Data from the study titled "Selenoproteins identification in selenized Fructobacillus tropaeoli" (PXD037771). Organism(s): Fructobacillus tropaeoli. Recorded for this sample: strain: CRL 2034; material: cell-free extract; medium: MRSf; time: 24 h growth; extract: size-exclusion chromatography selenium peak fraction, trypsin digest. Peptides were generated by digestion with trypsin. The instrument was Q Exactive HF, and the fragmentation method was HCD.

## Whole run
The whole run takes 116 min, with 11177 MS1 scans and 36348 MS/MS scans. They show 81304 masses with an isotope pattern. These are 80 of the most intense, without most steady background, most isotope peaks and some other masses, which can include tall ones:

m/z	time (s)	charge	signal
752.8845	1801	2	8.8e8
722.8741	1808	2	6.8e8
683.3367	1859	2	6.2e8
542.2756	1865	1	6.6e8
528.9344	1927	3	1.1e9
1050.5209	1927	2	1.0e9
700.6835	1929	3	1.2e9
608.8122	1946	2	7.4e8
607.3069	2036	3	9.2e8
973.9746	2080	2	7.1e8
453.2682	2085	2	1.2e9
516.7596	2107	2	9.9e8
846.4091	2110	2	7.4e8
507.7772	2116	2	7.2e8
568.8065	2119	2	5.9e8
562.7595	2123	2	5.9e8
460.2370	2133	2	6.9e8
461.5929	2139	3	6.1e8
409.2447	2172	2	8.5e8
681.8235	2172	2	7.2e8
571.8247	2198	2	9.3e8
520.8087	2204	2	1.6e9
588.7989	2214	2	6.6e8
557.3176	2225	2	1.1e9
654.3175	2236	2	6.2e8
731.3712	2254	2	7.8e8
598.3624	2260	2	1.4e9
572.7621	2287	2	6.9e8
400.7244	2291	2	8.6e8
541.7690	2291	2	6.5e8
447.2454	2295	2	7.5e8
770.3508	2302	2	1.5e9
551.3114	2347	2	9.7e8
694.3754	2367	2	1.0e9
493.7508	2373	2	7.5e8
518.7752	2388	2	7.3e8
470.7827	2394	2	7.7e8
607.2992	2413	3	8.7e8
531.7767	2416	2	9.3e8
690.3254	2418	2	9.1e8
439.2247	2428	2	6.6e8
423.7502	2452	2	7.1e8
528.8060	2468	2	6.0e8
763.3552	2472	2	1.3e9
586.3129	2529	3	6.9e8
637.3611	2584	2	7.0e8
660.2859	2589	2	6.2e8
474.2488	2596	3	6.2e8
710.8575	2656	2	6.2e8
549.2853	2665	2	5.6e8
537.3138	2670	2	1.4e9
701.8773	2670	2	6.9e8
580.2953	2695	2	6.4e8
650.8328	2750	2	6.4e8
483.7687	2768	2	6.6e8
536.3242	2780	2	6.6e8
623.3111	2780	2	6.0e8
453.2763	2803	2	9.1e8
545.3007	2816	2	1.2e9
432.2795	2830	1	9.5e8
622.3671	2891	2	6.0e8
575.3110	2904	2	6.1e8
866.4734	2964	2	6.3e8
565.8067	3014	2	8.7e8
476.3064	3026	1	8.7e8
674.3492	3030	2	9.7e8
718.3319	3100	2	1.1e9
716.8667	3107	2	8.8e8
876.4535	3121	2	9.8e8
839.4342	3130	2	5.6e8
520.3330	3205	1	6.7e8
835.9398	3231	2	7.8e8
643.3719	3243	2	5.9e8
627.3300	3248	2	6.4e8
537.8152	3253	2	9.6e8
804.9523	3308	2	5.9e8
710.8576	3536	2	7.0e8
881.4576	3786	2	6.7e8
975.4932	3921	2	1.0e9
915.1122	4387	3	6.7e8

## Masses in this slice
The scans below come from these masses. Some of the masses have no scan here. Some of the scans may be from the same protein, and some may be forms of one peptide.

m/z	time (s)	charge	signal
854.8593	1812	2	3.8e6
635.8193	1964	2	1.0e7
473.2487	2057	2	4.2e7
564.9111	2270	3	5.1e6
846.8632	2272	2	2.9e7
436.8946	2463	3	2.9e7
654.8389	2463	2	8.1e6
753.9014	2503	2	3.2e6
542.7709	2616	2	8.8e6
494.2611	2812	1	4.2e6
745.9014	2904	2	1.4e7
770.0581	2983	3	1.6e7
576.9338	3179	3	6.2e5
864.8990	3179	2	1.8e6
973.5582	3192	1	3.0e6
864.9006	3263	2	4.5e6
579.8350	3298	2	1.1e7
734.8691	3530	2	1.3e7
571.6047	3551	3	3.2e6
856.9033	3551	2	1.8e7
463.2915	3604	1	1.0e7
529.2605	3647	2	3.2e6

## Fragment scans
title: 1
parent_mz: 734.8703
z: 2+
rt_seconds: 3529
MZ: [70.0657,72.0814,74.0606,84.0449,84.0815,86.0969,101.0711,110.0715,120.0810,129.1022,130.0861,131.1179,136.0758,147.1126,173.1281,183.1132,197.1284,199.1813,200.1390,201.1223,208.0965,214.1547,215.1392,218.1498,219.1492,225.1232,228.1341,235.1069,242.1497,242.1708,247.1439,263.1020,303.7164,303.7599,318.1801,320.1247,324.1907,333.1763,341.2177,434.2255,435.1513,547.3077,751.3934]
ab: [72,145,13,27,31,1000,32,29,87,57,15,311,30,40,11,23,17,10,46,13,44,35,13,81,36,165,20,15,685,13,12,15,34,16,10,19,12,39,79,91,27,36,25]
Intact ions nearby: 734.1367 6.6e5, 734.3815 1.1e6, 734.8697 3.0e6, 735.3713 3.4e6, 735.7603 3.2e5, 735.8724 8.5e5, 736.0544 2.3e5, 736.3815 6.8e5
Assigned peaks:
- y(1) +K, 147.1126
- y(2) +A, 218.1498
- y(3) +D, 333.1763
- y(4) +T, 434.2255
- y(5) +L, 547.3077
- y(7) +GF, 751.3934
- b(2) +LQ, 242.1497
- b(3) +V, 341.2177
- y(1)-H2O, 129.1022
- y(1)-NH3, 130.0861
- y(2)-H2O, 200.1390
- y(2)-NH3, 201.1223
- b(2)-NH3, 225.1232
- b(3)-NH3, 324.1907
- a(2), 214.1547
- int(LT-H2O), 197.1284
- int(LT), 215.1392
- int(VF-CO), 219.1492
- int(QV), 228.1341
- int(FD-CO), 235.1069
- int(VF), 247.1439
- int(FD), 263.1020
- int(GFL), 318.1801
- int(DGF), 320.1247
- int(FDDG), 435.1513
- imm V, 72.0814
- imm T, 74.0606
- imm Q-NH3, 84.0449
- imm K-NH3, 84.0815
- imm L/I, 86.0969
- imm Q, 101.0711
- imm F, 120.0810
Hits:
1. LQVFDDGFLTDAK (confidence 0.99)
Source protein: ATP-binding subunit ClpA (ClpA) (FTRO_0050940, A0A3F3H046)

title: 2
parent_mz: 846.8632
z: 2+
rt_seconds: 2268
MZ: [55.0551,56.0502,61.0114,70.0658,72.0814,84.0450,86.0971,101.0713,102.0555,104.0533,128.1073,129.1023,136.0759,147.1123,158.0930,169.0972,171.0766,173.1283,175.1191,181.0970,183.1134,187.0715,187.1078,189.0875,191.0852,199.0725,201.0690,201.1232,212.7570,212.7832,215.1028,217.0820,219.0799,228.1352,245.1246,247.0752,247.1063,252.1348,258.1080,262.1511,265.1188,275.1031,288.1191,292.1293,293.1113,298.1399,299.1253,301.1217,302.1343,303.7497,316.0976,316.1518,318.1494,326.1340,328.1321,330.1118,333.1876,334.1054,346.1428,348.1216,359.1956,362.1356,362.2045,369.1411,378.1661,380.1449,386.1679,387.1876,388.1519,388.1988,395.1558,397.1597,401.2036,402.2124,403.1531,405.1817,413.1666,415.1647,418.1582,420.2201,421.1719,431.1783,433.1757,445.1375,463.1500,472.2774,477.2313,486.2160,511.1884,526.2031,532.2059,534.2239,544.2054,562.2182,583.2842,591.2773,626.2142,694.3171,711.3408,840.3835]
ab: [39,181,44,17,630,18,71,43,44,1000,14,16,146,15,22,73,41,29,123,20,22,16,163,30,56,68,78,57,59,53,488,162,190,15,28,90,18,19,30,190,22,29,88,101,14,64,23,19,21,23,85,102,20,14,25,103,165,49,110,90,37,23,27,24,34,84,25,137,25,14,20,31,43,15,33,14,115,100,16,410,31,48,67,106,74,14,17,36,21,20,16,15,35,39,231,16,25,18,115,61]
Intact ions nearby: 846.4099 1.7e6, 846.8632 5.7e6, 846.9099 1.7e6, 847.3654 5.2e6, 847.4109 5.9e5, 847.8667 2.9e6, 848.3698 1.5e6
Assigned peaks:
- y(1) +R, 175.1191
- y(2) +S, 262.1511
- y(3) +A, 333.1876
- y(4) +S, 420.2201
- y(5) +Y, 583.2842
- y(6) +Q, 711.3408
- y(7) +E, 840.3835
- b(2) +VD, 215.1028
- b(3) +M, 346.1428
- b(4) +S, 433.1757
- b(5) +E, 562.2182
- y(1)-NH3, 158.0930
- y(2)-NH3, 245.1246
- y(4)-H2O, 402.2124
- y(6)-NH3, 694.3171
- b(3)-H2O, 328.1321
- b(4)-H2O, 415.1647
- b(5)-H2O, 544.2054
- a(2), 187.1078
- a(3), 318.1494
- a(4), 405.1817
- a(5), 534.2239
- int(SE-CO), 189.0875
- int(MS-CO), 191.0852
- int(SE-H2O), 199.0725
- int(MS-H2O), 201.0690
- int(SE), 217.0820
- int(MS), 219.0799
- int(DM), 247.0752
- int(QE), 258.1080
- int(EY-CO), 265.1188
- int(EY-H2O), 275.1031
- int(YQ), 292.1293
- int(EY), 293.1113
- int(DMS-H2O), 316.0976
- int(MSE-H2O), 330.1118
- int(DMS), 334.1054
- int(MSE), 348.1216
- int(SEY-H2O), 362.1356
- int(SEY), 380.1449
- int(QEQ), 386.1679
- int(EYQ), 421.1719
- int(DMSE), 463.1500
- int(MSEY), 511.1884
- imm V, 72.0814
- imm E-H2O, 84.0450
- imm Q, 101.0713
- imm E, 102.0555
- imm M, 104.0533
- imm Y, 136.0759
Hits:
1. VDMSEYQEQYSASR (confidence 0.99)
Source protein: ATP-binding subunit ClpA (ClpA) (FTRO_0050940, A0A3F3H046)

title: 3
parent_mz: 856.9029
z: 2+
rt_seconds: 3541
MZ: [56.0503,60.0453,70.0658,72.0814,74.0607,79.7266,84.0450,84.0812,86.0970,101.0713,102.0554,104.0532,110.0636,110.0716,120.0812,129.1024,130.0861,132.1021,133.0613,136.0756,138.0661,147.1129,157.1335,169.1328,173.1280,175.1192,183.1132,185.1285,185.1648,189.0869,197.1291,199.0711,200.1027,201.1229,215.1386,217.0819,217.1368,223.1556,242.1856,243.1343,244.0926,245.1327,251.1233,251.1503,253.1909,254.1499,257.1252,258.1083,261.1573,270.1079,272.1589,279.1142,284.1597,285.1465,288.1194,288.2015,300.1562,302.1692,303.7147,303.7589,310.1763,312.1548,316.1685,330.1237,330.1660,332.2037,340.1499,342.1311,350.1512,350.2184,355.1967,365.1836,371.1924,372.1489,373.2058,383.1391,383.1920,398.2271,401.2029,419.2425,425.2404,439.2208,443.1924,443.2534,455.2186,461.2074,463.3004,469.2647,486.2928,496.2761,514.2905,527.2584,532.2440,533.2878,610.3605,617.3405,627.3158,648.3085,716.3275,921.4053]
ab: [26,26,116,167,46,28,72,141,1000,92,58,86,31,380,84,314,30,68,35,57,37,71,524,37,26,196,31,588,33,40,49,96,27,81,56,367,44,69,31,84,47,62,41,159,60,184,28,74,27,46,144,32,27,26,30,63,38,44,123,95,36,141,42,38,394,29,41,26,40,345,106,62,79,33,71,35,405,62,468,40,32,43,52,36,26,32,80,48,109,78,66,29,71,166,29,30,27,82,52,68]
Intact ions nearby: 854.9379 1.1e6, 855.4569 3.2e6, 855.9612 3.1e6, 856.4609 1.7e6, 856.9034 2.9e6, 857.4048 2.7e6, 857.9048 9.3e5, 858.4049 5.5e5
Assigned peaks:
- y(1) +R, 175.1192
- y(2) +I, 288.2015
- y(3) +M, 419.2425
- y(4) +N, 533.2878
- y(5) +D, 648.3085
- y(8) +GSE, 921.4053
- y(8)²⁺, 461.2074
- b(2) +AL, 185.1285
- b(3) +S, 272.1589
- b(4) +E, 401.2029
- b(5) +I, 514.2905
- b(3)-H2O, 254.1499
- b(4)-H2O, 383.1920
- b(5)-H2O, 496.2761
- b(6)-H2O, 627.3158
- a(2), 157.1335
- a(4), 373.2058
- a(5), 486.2928
- int(LS-CO), 173.1280
- int(LS-H2O), 183.1132
- int(SE-CO), 189.0869
- int(SE-H2O), 199.0711
- int(LS), 201.1229
- int(EI-CO), 215.1386
- int(SE), 217.0819
- int(IM-CO), 217.1368
- int(EI), 243.1343
- int(IM), 245.1327
- int(MF), 279.1142
- int(LSE-H2O), 312.1548
- int(LSE), 330.1660
- imm S, 60.0453
- imm E-H2O, 84.0450
- imm L/I, 86.0970
- imm E, 102.0554
- imm M, 104.0532
- imm F, 120.0812
Hits:
1. ALSEIMFGSEDNMIR (confidence 0.99)
Source protein: ATP-binding subunit ClpA (ClpA) (FTRO_0050940, A0A3F3H046)

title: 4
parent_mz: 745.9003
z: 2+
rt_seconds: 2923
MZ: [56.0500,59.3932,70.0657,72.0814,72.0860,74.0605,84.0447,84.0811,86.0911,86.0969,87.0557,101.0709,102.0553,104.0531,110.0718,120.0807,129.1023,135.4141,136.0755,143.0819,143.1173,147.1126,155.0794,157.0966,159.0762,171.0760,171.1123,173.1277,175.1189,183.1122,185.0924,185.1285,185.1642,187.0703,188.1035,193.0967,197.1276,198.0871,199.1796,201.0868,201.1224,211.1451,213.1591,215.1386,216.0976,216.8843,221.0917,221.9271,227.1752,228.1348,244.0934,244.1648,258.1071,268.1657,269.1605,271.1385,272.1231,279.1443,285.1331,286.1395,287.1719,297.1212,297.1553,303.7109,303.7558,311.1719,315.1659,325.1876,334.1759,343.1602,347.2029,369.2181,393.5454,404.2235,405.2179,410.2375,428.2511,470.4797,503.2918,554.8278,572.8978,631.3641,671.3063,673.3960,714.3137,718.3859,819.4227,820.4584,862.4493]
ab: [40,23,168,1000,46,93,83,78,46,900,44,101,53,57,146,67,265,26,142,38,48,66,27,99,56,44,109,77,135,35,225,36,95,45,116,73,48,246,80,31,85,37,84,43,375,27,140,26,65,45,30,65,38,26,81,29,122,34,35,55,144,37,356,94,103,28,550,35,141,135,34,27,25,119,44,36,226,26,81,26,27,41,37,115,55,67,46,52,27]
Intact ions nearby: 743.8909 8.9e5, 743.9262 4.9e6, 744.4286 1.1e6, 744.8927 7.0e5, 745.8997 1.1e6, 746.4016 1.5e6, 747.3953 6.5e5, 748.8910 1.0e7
Assigned peaks:
- y(1) +R, 175.1189
- y(3) +AT, 347.2029
- y(4) +G, 404.2235
- y(7) +SNL, 718.3859
- y(8) +T, 819.4227
- b(2) +NT, 216.0976
- b(3) +V, 315.1659
- b(4) +I, 428.2511
- b(2)-H2O, 198.0871
- b(3)-H2O, 297.1553
- b(4)-H2O, 410.2375
- a(1), 87.0557
- a(2), 188.1035
- a(3), 287.1719
- int(LG-CO), 143.1173
- int(LG), 171.1123
- int(TV-CO), 173.1277
- int(TV-H2O), 183.1122
- int(VI-CO), 185.1642
- int(II-CO), 199.1796
- int(TV), 201.1224
- int(VI), 213.1591
- int(II), 227.1752
- int(NL), 228.1348
- imm V, 72.0814
- imm T, 74.0605
- imm L/I, 86.0969
- imm M, 104.0531
Hits:
1. NTVIIMTSNLGATR (confidence 0.99)
Source protein: ATP-binding subunit ClpA (ClpA) (FTRO_0050940, A0A3F3H046)

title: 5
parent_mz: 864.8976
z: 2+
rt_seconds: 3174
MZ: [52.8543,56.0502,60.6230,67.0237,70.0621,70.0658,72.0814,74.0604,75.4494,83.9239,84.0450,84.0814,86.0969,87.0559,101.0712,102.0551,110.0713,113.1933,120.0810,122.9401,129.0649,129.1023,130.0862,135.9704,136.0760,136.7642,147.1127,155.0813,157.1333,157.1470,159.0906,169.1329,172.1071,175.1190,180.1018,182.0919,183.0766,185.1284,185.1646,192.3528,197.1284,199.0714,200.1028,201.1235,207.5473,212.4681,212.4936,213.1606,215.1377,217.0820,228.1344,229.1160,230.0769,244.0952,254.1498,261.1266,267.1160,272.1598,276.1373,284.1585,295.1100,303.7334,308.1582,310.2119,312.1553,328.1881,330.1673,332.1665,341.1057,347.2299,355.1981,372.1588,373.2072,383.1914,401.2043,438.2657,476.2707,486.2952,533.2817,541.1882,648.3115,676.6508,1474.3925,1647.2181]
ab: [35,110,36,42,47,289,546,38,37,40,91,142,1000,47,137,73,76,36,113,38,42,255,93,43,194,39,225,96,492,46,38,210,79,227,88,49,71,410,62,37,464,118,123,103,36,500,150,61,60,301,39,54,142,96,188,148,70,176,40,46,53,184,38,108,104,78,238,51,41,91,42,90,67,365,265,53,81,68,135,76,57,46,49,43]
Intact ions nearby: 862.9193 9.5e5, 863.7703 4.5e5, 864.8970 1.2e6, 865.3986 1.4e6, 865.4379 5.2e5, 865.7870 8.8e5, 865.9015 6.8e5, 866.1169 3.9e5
Against scan 3, this peptide measures about 15.99 Da heavier. Shared peaks include scan 3's b(2), b(3), b(4), y(1), y(4) and y(5).
Assigned peaks:
- y(1) +R, 175.1190
- y(4) +NMI, 533.2817
- y(5) +D, 648.3115
- b(2) +AL, 185.1284
- b(3) +S, 272.1598
- b(4) +E, 401.2043
- b(3)-H2O, 254.1498
- b(4)-H2O, 383.1914
- a(2), 157.1333
- a(4), 373.2072
- int(LSE-H2O), 312.1553
- int(LSE), 330.1673
- imm E-H2O, 84.0450
- imm L/I, 86.0969
- imm N, 87.0559
- imm E, 102.0551
- imm F, 120.0810
Hits:
1. ALSEIM(+15.99)FGSEDNMIR (confidence 0.90)
Source protein: ATP-binding subunit ClpA (ClpA) (FTRO_0050940, A0A3F3H046)

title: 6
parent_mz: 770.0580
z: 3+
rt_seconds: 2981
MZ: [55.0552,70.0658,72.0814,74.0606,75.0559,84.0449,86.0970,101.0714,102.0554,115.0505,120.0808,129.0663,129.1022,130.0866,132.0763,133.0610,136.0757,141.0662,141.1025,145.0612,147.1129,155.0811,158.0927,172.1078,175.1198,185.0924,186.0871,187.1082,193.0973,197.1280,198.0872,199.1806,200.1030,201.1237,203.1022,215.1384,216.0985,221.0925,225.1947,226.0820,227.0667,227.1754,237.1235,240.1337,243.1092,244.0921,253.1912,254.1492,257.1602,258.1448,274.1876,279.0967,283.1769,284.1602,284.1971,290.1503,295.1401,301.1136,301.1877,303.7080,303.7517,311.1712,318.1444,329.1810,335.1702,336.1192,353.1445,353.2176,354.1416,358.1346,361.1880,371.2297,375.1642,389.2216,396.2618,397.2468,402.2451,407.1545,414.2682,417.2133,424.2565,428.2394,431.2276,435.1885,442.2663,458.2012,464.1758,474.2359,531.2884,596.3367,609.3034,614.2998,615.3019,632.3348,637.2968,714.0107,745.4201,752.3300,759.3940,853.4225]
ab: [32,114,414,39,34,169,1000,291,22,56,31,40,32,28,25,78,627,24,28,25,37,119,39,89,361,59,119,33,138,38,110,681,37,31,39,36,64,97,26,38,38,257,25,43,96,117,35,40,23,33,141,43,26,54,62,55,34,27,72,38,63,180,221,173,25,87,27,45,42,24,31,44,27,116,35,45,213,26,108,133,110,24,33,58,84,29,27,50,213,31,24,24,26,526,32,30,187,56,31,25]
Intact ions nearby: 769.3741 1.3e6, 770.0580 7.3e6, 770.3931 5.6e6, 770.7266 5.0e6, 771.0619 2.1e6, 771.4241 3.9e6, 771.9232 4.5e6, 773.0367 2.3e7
Assigned peaks:
- y(1) +R, 175.1198
- y(2) +V, 274.1876
- y(3) +Q, 402.2451
- y(4) +E, 531.2884
- y(5) +T, 632.3348
- y(6) +L, 745.4201
- b(2) +LI, 227.1754
- b(3) +G, 284.1971
- b(4) +S, 371.2297
- b(5) +A, 442.2663
- b(7) +PG, 596.3367
- y(1)-NH3, 158.0927
- y(2)-NH3, 257.1602
- y(7)-H2O²⁺, 428.2394
- b(4)-H2O, 353.2176
- b(5)-H2O, 424.2565
- a(2), 199.1806
- a(5), 414.2682
- int(GG), 115.0505
- int(GS), 145.0612
- int(PG), 155.0811
- int(QG), 186.0871
- int(GY-CO), 193.0973
- int(LT-H2O), 197.1280
- int(GSA-H2O), 198.0872
- int(LT), 215.1384
- int(GSA), 216.0985
- int(GY), 221.0925
- int(IGS-H2O), 240.1337
- int(QGG), 243.1092
- int(DQ), 244.0921
- int(IGS), 258.1448
- int(YD), 279.0967
- int(DQG), 301.1136
- int(PGY), 318.1444
- int(IGSA), 329.1810
- int(GYD), 336.1192
- int(DQGG), 358.1346
- int(YDQ), 407.1545
- int(PGYV), 417.2133
- int(VGYD), 435.1885
- int(GYDQ), 464.1758
- int(PGYVG), 474.2359
- int(PGYVGY), 637.2968
- imm P, 70.0658
- imm V, 72.0814
- imm T, 74.0606
- imm E-H2O, 84.0449
- imm L/I, 86.0970
- imm Q, 101.0714
- imm E, 102.0554
- imm Y, 136.0757
Hits:
1. LIGSAPGYVGYDQGGQLTEQVR (confidence 0.99)
Source protein: ATP-binding subunit ClpA (ClpA) (FTRO_0050940, A0A3F3H046)

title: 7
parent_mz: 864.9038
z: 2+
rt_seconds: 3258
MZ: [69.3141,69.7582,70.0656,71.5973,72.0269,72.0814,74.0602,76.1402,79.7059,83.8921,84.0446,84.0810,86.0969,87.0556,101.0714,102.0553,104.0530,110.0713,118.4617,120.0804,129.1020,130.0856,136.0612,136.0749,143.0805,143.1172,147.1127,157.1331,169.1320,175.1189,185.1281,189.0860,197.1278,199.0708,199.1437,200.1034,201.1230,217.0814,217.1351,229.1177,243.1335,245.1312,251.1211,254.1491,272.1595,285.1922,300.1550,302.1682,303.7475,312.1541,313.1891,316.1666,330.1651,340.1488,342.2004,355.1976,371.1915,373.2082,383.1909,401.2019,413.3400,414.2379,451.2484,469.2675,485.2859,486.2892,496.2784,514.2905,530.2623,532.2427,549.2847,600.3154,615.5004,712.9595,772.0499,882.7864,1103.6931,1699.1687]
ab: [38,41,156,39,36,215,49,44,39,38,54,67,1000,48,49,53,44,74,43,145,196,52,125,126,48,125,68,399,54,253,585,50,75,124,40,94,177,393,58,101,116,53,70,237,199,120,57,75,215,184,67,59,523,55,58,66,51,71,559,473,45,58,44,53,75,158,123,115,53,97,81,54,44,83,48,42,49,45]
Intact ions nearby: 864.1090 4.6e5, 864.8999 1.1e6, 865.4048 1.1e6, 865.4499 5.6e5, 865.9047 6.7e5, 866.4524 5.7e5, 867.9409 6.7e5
Same precursor as scan 5. A modification may sit on another residue here, which would move the fragments between the two sites. Shared peaks include that scan's b(2), b(3), b(4) and y(1).
Assigned peaks:
- y(1) +R, 175.1189
- y(4) +NM(+15.99)I, 549.2847
- b(2) +AL, 185.1281
- b(3) +S, 272.1595
- b(4) +E, 401.2019
- b(5) +I, 514.2905
- y(4)-CH4SO, 485.2859
- b(3)-H2O, 254.1491
- b(4)-H2O, 383.1909
- b(5)-H2O, 496.2784
- a(2), 157.1331
- a(4), 373.2082
- a(5), 486.2892
- int(SE-CO), 189.0860
- int(SE-H2O), 199.0708
- int(LS), 201.1230
- int(SE), 217.0814
- int(IM-CO), 217.1351
- int(EI), 243.1335
- int(IM), 245.1312
- int(LSE-H2O), 312.1541
- int(LSE), 330.1651
- imm E-H2O, 84.0446
- imm L/I, 86.0969
- imm N, 87.0556
- imm E, 102.0553
- imm M, 104.0530
- imm F, 120.0804
Hits:
1. ALSEIMFGSEDNM(+15.99)IR (confidence 0.85)
2. ALSEIM(+15.99)FGSEDNMIR (confidence 0.05)
Too few site-determining ions to place the modification firmly.
Source protein: ATP-binding subunit ClpA (ClpA) (FTRO_0050940, A0A3F3H046)

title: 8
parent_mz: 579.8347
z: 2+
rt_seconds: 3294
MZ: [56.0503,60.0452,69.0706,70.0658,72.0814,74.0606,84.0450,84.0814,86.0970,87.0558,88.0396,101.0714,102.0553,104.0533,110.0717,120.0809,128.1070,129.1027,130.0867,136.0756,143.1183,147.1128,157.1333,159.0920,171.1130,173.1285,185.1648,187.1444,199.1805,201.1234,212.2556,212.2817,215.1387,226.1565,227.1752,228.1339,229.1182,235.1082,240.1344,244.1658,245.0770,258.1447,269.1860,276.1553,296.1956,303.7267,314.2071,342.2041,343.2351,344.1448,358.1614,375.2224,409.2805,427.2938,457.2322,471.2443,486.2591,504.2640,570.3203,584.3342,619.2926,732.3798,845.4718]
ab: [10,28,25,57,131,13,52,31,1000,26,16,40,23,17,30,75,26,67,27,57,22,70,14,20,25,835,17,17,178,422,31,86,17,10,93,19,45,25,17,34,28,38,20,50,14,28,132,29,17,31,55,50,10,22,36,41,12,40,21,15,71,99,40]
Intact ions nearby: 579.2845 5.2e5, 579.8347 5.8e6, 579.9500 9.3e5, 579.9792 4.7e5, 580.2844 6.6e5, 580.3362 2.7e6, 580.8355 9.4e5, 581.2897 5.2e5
Assigned peaks:
- y(1) +K, 147.1128
- y(2) +E, 276.1553
- y(3) +V, 375.2224
- y(4) +E, 504.2640
- y(5) +D, 619.2926
- y(6) +L, 732.3798
- y(7) +L, 845.4718
- b(2) +SI, 201.1234
- b(3) +I, 314.2071
- b(4) +L, 427.2938
- y(1)-H2O, 129.1027
- y(1)-NH3, 130.0867
- y(2)-H2O, 258.1447
- y(4)-H2O, 486.2591
- b(3)-H2O, 296.1956
- b(4)-H2O, 409.2805
- a(1), 60.0452
- a(2), 173.1285
- int(II-CO), 199.1805
- int(II), 227.1752
- int(LD), 229.1182
- int(DE), 245.0770
- int(LLD), 342.2041
- int(DEV), 344.1448
- int(LDE), 358.1614
- int(LDEV), 457.2322
- int(LLDE), 471.2443
- imm V, 72.0814
- imm E-H2O, 84.0450
- imm K-NH3, 84.0814
- imm L/I, 86.0970
- imm D, 88.0396
- imm E, 102.0553
Hits:
1. SIILLDEVEK (confidence 0.99)
Source protein: ATP-binding subunit ClpA (ClpA) (FTRO_0050940, A0A3F3H046)

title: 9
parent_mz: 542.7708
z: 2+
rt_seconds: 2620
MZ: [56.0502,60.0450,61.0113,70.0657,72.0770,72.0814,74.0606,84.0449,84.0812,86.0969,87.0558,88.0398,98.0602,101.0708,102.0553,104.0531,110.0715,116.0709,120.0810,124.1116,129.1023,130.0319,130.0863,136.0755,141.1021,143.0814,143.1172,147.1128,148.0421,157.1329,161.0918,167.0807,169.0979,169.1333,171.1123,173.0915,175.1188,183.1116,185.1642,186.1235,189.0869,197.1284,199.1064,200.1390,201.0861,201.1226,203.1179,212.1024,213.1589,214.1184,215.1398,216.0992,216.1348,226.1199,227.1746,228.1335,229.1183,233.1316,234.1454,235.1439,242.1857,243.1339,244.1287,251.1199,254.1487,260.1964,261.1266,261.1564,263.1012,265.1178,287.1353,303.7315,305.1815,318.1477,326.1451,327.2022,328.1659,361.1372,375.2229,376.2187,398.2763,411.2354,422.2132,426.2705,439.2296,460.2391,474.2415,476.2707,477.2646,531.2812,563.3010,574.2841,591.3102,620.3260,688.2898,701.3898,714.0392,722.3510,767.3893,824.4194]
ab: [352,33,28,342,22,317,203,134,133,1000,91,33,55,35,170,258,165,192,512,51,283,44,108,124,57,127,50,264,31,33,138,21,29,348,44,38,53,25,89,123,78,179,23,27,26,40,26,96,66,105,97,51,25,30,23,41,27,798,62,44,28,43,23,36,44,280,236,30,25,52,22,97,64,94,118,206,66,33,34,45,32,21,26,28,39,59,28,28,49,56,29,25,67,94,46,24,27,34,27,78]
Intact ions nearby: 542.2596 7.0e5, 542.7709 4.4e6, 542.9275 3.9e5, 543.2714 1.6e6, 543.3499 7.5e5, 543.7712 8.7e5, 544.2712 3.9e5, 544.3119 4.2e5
Assigned peaks:
- y(1) +K, 147.1128
- y(2) +L, 260.1964
- y(3) +D, 375.2229
- y(4) +T, 476.2707
- y(5) +S, 563.3010
- y(6) +G, 620.3260
- y(7) +F, 767.3893
- y(8) +G, 824.4194
- b(2) +M(+15.99)L, 261.1266
- b(3) +G, 318.1477
- y(1)-H2O, 129.1023
- y(1)-NH3, 130.0863
- y(2)-H2O, 242.1857
- b(2)-CH4SO, 197.1284
- b(3)-CH4SO, 254.1487
- a(2), 233.1316
- int(GSTD), 361.1372
- imm S, 60.0450
- imm T, 74.0606
- imm K-NH3, 84.0812
- imm L/I, 86.0969
- imm D, 88.0398
- imm M, 104.0531
- imm F, 120.0810
Hits:
1. M(+15.99)LGFGSTDLK (confidence 0.99)
Source protein: ATP-binding subunit ClpA (ClpA) (FTRO_0050940, A0A3F3H046)

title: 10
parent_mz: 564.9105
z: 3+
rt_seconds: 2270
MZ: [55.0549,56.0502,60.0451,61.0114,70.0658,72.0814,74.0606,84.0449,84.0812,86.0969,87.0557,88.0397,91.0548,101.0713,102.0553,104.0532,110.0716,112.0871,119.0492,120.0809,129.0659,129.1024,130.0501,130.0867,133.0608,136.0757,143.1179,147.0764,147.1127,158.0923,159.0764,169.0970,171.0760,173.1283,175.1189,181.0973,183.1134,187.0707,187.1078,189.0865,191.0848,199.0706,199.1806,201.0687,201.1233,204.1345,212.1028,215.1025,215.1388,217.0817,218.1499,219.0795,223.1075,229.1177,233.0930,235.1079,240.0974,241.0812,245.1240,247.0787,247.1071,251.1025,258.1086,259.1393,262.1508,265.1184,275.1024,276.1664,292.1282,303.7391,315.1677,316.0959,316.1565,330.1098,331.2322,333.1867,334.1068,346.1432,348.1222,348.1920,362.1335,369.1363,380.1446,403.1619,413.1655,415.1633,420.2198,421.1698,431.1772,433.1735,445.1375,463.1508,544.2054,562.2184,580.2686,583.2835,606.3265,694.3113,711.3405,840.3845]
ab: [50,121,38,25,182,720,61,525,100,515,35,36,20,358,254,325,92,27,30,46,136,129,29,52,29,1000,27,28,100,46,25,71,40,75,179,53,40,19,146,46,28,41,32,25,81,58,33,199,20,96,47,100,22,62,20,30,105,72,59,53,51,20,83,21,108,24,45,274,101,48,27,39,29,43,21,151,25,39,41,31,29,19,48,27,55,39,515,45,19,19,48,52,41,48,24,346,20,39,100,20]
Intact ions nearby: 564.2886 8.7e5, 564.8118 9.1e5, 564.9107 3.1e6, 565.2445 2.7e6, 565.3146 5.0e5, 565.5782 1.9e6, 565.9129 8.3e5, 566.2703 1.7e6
Same neutral mass as scan 2, in a different charge state and at about the same time. Shared peaks include scan 2's b(5), y(1), y(2), y(3), y(4), y(5), y(6) and y(7).
Assigned peaks:
- y(1) +R, 175.1189
- y(2) +S, 262.1508
- y(3) +A, 333.1867
- y(4) +S, 420.2198
- y(5) +Y, 583.2835
- y(6) +Q, 711.3405
- y(7) +E, 840.3845
- b(2) +VD, 215.1025
- b(3) +M, 346.1432
- b(4) +S, 433.1735
- b(5) +E, 562.2184
- y(1)-NH3, 158.0923
- y(2)-NH3, 245.1240
- y(6)-NH3, 694.3113
- b(4)-H2O, 415.1633
- b(5)-H2O, 544.2054
- a(2), 187.1078
- int(SA), 159.0764
- int(SE-CO), 189.0865
- int(MS-CO), 191.0848
- int(SE-H2O), 199.0706
- int(MS-H2O), 201.0687
- int(SE), 217.0817
- int(MS), 219.0795
- int(YS-CO), 223.1075
- int(YS-H2O), 233.0930
- int(QE-H2O), 240.0974
- int(YS), 251.1025
- int(QE), 258.1086
- int(YQ), 292.1282
- int(DMS-H2O), 316.0959
- int(MSE-H2O), 330.1098
- int(DMS), 334.1068
- int(MSE), 348.1222
- int(SEY-H2O), 362.1335
- int(SEY), 380.1446
- int(EYQ-H2O), 403.1619
- int(EYQ), 421.1698
- int(DMSE), 463.1508
- imm S, 60.0451
- imm V, 72.0814
- imm E-H2O, 84.0449
- imm D, 88.0397
- imm Q, 101.0713
- imm E, 102.0553
- imm M, 104.0532
- imm R-NH3, 112.0871
- imm Y, 136.0757
Hits:
1. VDMSEYQEQYSASR (confidence 0.99)
Source protein: ATP-binding subunit ClpA (ClpA) (FTRO_0050940, A0A3F3H046)

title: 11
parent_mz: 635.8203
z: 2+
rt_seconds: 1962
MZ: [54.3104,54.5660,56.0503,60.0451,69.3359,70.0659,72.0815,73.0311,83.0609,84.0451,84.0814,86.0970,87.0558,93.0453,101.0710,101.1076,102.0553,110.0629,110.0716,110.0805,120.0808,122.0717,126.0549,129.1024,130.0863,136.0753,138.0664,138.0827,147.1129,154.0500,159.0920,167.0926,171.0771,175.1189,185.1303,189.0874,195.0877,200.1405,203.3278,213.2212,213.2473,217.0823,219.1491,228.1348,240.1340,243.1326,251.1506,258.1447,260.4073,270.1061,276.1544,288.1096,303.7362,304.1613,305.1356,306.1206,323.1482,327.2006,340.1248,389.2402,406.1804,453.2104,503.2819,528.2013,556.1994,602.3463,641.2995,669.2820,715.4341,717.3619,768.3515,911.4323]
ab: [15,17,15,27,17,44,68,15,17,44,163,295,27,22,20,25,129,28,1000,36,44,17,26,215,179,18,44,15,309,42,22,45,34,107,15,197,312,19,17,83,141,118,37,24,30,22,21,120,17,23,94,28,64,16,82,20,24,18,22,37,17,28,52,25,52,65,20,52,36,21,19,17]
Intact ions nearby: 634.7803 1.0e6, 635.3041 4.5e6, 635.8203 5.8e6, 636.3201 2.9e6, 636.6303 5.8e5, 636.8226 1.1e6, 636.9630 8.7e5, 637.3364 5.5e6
Assigned peaks:
- y(1) +K, 147.1129
- y(2) +E, 276.1544
- y(3) +L, 389.2402
- y(4) +N, 503.2819
- y(5) +V, 602.3463
- y(6) +L, 715.4341
- b(2) +SE, 217.0823
- b(5) +SDH, 556.1994
- b(6) +L, 669.2820
- b(7) +V, 768.3515
- y(1)-H2O, 129.1024
- y(1)-NH3, 130.0863
- y(2)-H2O, 258.1447
- a(1), 60.0451
- a(2), 189.0874
- a(5), 528.2013
- int(NL-CO), 200.1405
- int(NL), 228.1348
- int(LE), 243.1326
- int(HL), 251.1506
- int(LVN), 327.2006
- int(SDH), 340.1248
- int(SDHL), 453.2104
- imm V, 72.0815
- imm E-H2O, 84.0451
- imm K-NH3, 84.0814
- imm L/I, 86.0970
- imm N, 87.0558
- imm K, 101.1076
- imm E, 102.0553
- imm H, 110.0716
Hits:
1. SESDHLVNLEK (confidence 0.99)
Source protein: ATP-binding subunit ClpA (ClpA) (FTRO_0050940, A0A3F3H046)

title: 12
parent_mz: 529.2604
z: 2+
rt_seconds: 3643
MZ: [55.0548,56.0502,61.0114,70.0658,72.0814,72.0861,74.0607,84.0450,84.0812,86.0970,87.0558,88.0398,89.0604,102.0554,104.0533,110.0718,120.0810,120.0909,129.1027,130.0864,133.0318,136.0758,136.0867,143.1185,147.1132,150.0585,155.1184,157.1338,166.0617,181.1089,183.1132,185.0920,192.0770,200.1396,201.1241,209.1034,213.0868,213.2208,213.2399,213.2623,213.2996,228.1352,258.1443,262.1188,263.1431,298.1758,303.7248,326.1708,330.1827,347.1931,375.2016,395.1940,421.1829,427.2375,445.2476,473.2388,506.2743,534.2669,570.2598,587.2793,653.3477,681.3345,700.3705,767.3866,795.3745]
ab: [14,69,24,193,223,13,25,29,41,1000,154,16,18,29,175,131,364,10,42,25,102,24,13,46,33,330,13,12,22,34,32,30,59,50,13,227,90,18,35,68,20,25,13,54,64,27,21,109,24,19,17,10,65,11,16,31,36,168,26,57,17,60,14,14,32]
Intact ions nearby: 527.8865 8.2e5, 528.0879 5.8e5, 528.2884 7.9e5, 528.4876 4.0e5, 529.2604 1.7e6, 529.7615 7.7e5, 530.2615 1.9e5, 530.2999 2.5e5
Assigned peaks:
- y(1) +M, 150.0585
- y(2) +L, 263.1431
- b(2) +AH, 209.1034
- b(4) +PD, 421.1829
- b(5) +I, 534.2669
- b(6) +F, 681.3345
- b(7) +N, 795.3745
- a(2), 181.1089
- a(5), 506.2743
- a(7), 767.3866
- int(PD-CO), 185.0920
- int(NL-CO), 200.1396
- int(PD), 213.0868
- int(NL), 228.1352
- int(FN), 262.1188
- int(PDI), 326.1708
- int(IFN), 375.2016
- int(PDIF), 473.2388
- int(PDIFN), 587.2793
- int(PDIFNL), 700.3705
- imm P, 70.0658
- imm L/I, 86.0970
- imm N, 87.0558
- imm D, 88.0398
- imm M, 104.0533
- imm H, 110.0718
- imm F, 120.0810
Hits:
1. AHPDIFNLM (confidence 0.99)
Source protein: ATP-binding subunit ClpA (ClpA) (FTRO_0050940, A0A3F3H046)

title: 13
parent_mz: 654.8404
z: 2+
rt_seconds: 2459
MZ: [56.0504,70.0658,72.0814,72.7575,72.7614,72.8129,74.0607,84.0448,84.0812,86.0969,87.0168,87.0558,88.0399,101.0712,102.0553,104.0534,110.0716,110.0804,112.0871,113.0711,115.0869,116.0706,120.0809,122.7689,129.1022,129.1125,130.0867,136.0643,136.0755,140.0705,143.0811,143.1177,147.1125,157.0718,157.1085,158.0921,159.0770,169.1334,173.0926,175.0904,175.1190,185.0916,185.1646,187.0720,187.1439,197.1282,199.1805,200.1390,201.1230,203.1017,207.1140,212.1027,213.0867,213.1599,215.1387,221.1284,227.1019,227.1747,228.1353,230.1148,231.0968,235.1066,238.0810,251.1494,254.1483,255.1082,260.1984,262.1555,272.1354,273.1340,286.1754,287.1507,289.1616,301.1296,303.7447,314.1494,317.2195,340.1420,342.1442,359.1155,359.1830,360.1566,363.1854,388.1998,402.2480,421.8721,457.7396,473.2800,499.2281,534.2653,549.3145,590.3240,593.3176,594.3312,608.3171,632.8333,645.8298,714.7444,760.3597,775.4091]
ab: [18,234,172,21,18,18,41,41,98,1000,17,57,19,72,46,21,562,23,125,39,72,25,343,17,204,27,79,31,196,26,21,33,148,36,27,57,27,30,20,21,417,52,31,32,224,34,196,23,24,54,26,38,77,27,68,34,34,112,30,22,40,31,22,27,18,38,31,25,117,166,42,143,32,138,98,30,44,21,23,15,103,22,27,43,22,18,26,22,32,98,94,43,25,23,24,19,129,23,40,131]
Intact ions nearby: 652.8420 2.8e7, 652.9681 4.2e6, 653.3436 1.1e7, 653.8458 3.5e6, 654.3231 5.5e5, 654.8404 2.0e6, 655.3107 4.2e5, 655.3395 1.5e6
Assigned peaks:
- y(1) +R, 175.1190
- y(2) +N, 289.1616
- y(3) +I, 402.2480
- y(4) +F, 549.3145
- y(6) +PE, 775.4091
- y(9)²⁺ +TFR, 590.3240
- b(2) +ET, 231.0968
- b(4) +FR, 534.2653
- b(6) +PE, 760.3597
- y(1)-H2O, 157.1085
- y(1)-NH3, 158.0921
- y(2)-NH3, 272.1354
- y(7)-NH3²⁺, 457.7396
- b(2)-H2O, 213.0867
- b(3)-H2O, 360.1566
- a(1), 102.0553
- a(2), 203.1017
- prec-H2O²⁺, 645.8298
- imm P, 70.0658
- imm T, 74.0607
- imm E-H2O, 84.0448
- imm L/I, 86.0969
- imm N, 87.0558
- imm R-NH3, 112.0871
- imm F, 120.0809
- imm R, 129.1125
Hits:
1. ETFRPEFINR (confidence 0.99)
Source protein: ATP-binding subunit ClpA (ClpA) (FTRO_0050940, A0A3F3H046)

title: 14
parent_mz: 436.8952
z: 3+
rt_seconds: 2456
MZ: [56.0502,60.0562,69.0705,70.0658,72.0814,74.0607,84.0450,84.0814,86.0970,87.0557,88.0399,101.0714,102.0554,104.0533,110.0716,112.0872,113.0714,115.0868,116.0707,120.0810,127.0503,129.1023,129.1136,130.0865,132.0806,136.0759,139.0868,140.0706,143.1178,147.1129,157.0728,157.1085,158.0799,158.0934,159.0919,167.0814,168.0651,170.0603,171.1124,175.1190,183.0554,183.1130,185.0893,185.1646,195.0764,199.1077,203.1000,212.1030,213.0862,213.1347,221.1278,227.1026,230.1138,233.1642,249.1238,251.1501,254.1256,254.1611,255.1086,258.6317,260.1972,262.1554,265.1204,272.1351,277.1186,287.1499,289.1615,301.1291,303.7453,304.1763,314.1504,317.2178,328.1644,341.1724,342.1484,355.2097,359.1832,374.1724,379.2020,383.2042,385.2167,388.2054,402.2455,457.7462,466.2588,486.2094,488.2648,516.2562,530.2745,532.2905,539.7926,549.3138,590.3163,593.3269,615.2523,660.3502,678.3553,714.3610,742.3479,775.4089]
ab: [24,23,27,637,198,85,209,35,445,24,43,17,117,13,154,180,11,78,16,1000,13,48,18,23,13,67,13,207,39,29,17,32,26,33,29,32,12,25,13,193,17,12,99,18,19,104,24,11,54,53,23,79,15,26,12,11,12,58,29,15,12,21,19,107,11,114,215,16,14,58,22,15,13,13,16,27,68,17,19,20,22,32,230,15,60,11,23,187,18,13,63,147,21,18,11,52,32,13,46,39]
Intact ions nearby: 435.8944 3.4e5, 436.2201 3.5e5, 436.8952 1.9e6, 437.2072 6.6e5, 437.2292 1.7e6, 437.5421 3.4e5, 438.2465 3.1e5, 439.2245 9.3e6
Same neutral mass as scan 13, in a different charge state and at about the same time. The peaks in common include that scan's y(1), y(2), y(3), y(4), y(6) and y(9)²⁺.
Assigned peaks:
- y(1) +R, 175.1190
- y(2) +N, 289.1615
- y(3) +I, 402.2455
- y(4) +F, 549.3138
- y(5) +E, 678.3553
- y(6) +P, 775.4089
- y(6)²⁺, 388.2054
- y(7)²⁺ +R, 466.2588
- y(8)²⁺ +F, 539.7926
- y(9)²⁺ +T, 590.3163
- y(1)-H2O, 157.1085
- y(1)-NH3, 158.0934
- y(2)-NH3, 272.1351
- y(3)-NH3, 385.2167
- y(4)-NH3, 532.2905
- y(5)-H2O, 660.3502
- y(6)-H2O²⁺, 379.2020
- y(7)-NH3²⁺, 457.7462
- b(2)-H2O, 213.0862
- b(4)-H2O, 516.2562
- b(4)-H2O²⁺, 258.6317
- b(6)-H2O, 742.3479
- a(1), 102.0554
- a(2), 203.1000
- int(PE-CO), 199.1077
- int(TF-CO), 221.1278
- int(PE), 227.1026
- int(TF), 249.1238
- int(RP), 254.1611
- int(EF), 277.1186
- int(FR), 304.1763
- int(PEF), 374.1724
- int(RPE), 383.2042
- int(FRPE), 530.2745
- imm P, 70.0658
- imm T, 74.0607
- imm E-H2O, 84.0450
- imm L/I, 86.0970
- imm N, 87.0557
- imm R-NH3, 112.0872
- imm F, 120.0810
- imm R, 129.1136
Hits:
1. ETFRPEFINR (confidence 0.99)
Source protein: ATP-binding subunit ClpA (ClpA) (FTRO_0050940, A0A3F3H046)

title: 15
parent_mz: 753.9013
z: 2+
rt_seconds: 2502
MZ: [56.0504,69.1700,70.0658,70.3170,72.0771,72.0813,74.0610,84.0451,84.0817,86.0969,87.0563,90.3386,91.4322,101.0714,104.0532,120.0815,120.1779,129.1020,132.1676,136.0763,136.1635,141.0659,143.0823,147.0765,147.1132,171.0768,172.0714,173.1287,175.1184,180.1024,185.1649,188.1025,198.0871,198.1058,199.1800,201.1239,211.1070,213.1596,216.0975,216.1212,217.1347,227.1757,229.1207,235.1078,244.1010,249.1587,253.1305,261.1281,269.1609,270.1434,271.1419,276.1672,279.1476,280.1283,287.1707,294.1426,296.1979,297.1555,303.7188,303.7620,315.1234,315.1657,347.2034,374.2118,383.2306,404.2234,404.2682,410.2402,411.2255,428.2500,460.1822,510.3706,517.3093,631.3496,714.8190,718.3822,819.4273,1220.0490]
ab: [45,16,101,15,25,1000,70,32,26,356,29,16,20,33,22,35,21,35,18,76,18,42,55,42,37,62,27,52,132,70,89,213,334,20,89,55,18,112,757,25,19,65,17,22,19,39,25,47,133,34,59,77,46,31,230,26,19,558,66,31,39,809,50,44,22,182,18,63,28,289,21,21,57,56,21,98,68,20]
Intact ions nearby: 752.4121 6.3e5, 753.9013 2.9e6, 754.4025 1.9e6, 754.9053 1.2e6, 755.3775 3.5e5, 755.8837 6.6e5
Relative to scan 4, the neutral mass is about 16.00 Da heavier. Shared peaks include scan 4's b(2), b(3), b(4), y(1), y(3), y(4), y(7) and y(8).
Assigned peaks:
- y(1) +R, 175.1184
- y(2) +T, 276.1672
- y(3) +A, 347.2034
- y(4) +G, 404.2234
- y(5) +L, 517.3093
- y(6) +N, 631.3496
- y(7) +S, 718.3822
- y(8) +T, 819.4273
- b(2) +NT, 216.0975
- b(3) +V, 315.1657
- b(4) +I, 428.2500
- b(2)-H2O, 198.0871
- b(3)-H2O, 297.1555
- b(4)-H2O, 410.2402
- b(4)-NH3, 411.2255
- a(1), 87.0563
- a(2), 188.1025
- a(3), 287.1707
- int(TV-CO), 173.1287
- int(VI-CO), 185.1649
- int(II-CO), 199.1800
- int(TV), 201.1239
- int(VI), 213.1596
- int(II), 227.1757
- int(IM(+15.99)), 261.1281
- int(IIM(+15.99)), 374.2118
- imm V, 72.0813
- imm T, 74.0610
- imm L/I, 86.0969
- imm M, 104.0532
Hits:
1. NTVIIM(+15.99)TSNLGATR (confidence 0.99)
Source protein: ATP-binding subunit ClpA (ClpA) (FTRO_0050940, A0A3F3H046)

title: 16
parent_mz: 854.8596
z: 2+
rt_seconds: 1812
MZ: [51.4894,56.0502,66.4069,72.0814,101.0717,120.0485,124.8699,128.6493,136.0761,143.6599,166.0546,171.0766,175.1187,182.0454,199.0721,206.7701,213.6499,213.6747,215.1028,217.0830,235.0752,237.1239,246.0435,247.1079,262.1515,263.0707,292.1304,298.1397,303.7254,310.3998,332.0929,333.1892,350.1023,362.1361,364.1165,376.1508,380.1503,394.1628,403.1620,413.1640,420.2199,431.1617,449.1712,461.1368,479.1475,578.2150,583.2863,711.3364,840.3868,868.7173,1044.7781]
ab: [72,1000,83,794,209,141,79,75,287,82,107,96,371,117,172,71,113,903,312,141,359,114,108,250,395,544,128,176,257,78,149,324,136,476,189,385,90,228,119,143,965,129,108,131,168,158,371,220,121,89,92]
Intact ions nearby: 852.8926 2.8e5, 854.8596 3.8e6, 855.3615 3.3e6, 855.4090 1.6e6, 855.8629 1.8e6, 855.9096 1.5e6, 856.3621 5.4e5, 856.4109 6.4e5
Compared with scan 2, this peptide measures about 15.99 Da heavier. Recurring here: scan 2's b(2), y(1), y(2), y(3), y(4), y(5), y(6) and y(7). Moved by the same mass: that scan's b(3) to 362.1361, b(4) to 449.1712, b(5) to 578.2150.
Assigned peaks:
- y(1) +R, 175.1187
- y(2) +S, 262.1515
- y(3) +A, 333.1892
- y(4) +S, 420.2199
- y(5) +Y, 583.2863
- y(6) +Q, 711.3364
- y(7) +E, 840.3868
- b(2) +VD, 215.1028
- b(3) +M(+15.99), 362.1361
- b(4) +S, 449.1712
- b(5) +E, 578.2150
- b(3)-CH4SO, 298.1397
- b(4)-H2O, 431.1617
- int(SE-H2O), 199.0721
- int(SE), 217.0830
- int(M(+15.99)S), 235.0752
- int(DM(+15.99)), 263.0707
- int(YQ), 292.1304
- int(DM(+15.99)S-H2O), 332.0929
- int(DM(+15.99)S), 350.1023
- int(M(+15.99)SE), 364.1165
- int(DM(+15.99)SE), 479.1475
- imm V, 72.0814
- imm Q, 101.0717
- imm Y, 136.0761
Hits:
1. VDM(+15.99)SEYQEQYSASR (confidence 0.99)
Source protein: ATP-binding subunit ClpA (ClpA) (FTRO_0050940, A0A3F3H046)

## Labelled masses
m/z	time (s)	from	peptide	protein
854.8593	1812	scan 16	VDM(+15.99)SEYQEQYSASR	ATP-binding subunit ClpA (ClpA) (A0A3F3H046)
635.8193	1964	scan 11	SESDHLVNLEK	ATP-binding subunit ClpA (ClpA) (A0A3F3H046)
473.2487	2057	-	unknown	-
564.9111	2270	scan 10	VDMSEYQEQYSASR	ATP-binding subunit ClpA (ClpA) (A0A3F3H046)
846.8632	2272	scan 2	VDMSEYQEQYSASR	ATP-binding subunit ClpA (ClpA) (A0A3F3H046)
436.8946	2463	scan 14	ETFRPEFINR	ATP-binding subunit ClpA (ClpA) (A0A3F3H046)
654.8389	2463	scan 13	ETFRPEFINR	ATP-binding subunit ClpA (ClpA) (A0A3F3H046)
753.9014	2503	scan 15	NTVIIM(+15.99)TSNLGATR	ATP-binding subunit ClpA (ClpA) (A0A3F3H046)
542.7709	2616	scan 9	M(+15.99)LGFGSTDLK	ATP-binding subunit ClpA (ClpA) (A0A3F3H046)
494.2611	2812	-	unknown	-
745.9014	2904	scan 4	NTVIIMTSNLGATR	ATP-binding subunit ClpA (ClpA) (A0A3F3H046)
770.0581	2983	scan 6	LIGSAPGYVGYDQGGQLTEQVR	ATP-binding subunit ClpA (ClpA) (A0A3F3H046)
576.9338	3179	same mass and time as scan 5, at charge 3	ALSEIM(+15.99)FGSEDNMIR	ATP-binding subunit ClpA (ClpA) (A0A3F3H046)
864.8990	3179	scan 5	ALSEIM(+15.99)FGSEDNMIR	ATP-binding subunit ClpA (ClpA) (A0A3F3H046)
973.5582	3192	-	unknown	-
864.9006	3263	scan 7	ALSEIMFGSEDNM(+15.99)IR (site uncertain)	ATP-binding subunit ClpA (ClpA) (A0A3F3H046)
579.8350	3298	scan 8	SIILLDEVEK	ATP-binding subunit ClpA (ClpA) (A0A3F3H046)
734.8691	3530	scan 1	LQVFDDGFLTDAK	ATP-binding subunit ClpA (ClpA) (A0A3F3H046)
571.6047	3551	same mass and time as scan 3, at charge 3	ALSEIMFGSEDNMIR	ATP-binding subunit ClpA (ClpA) (A0A3F3H046)
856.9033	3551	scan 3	ALSEIMFGSEDNMIR	ATP-binding subunit ClpA (ClpA) (A0A3F3H046)
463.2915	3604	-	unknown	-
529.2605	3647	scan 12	AHPDIFNLM	ATP-binding subunit ClpA (ClpA) (A0A3F3H046)

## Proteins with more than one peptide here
- Scans 1, 2, 3, 4, 5, 6, 7, 8, 9, 10, 11, 12, 13, 14, 15 and 16: 10 peptides of ATP-binding subunit ClpA (ClpA) (FTRO_0050940, A0A3F3H046). These scans cover residues 501-511, 564-614, 619-650, 658-671, 677-686 and 702-711 of its 827 residues.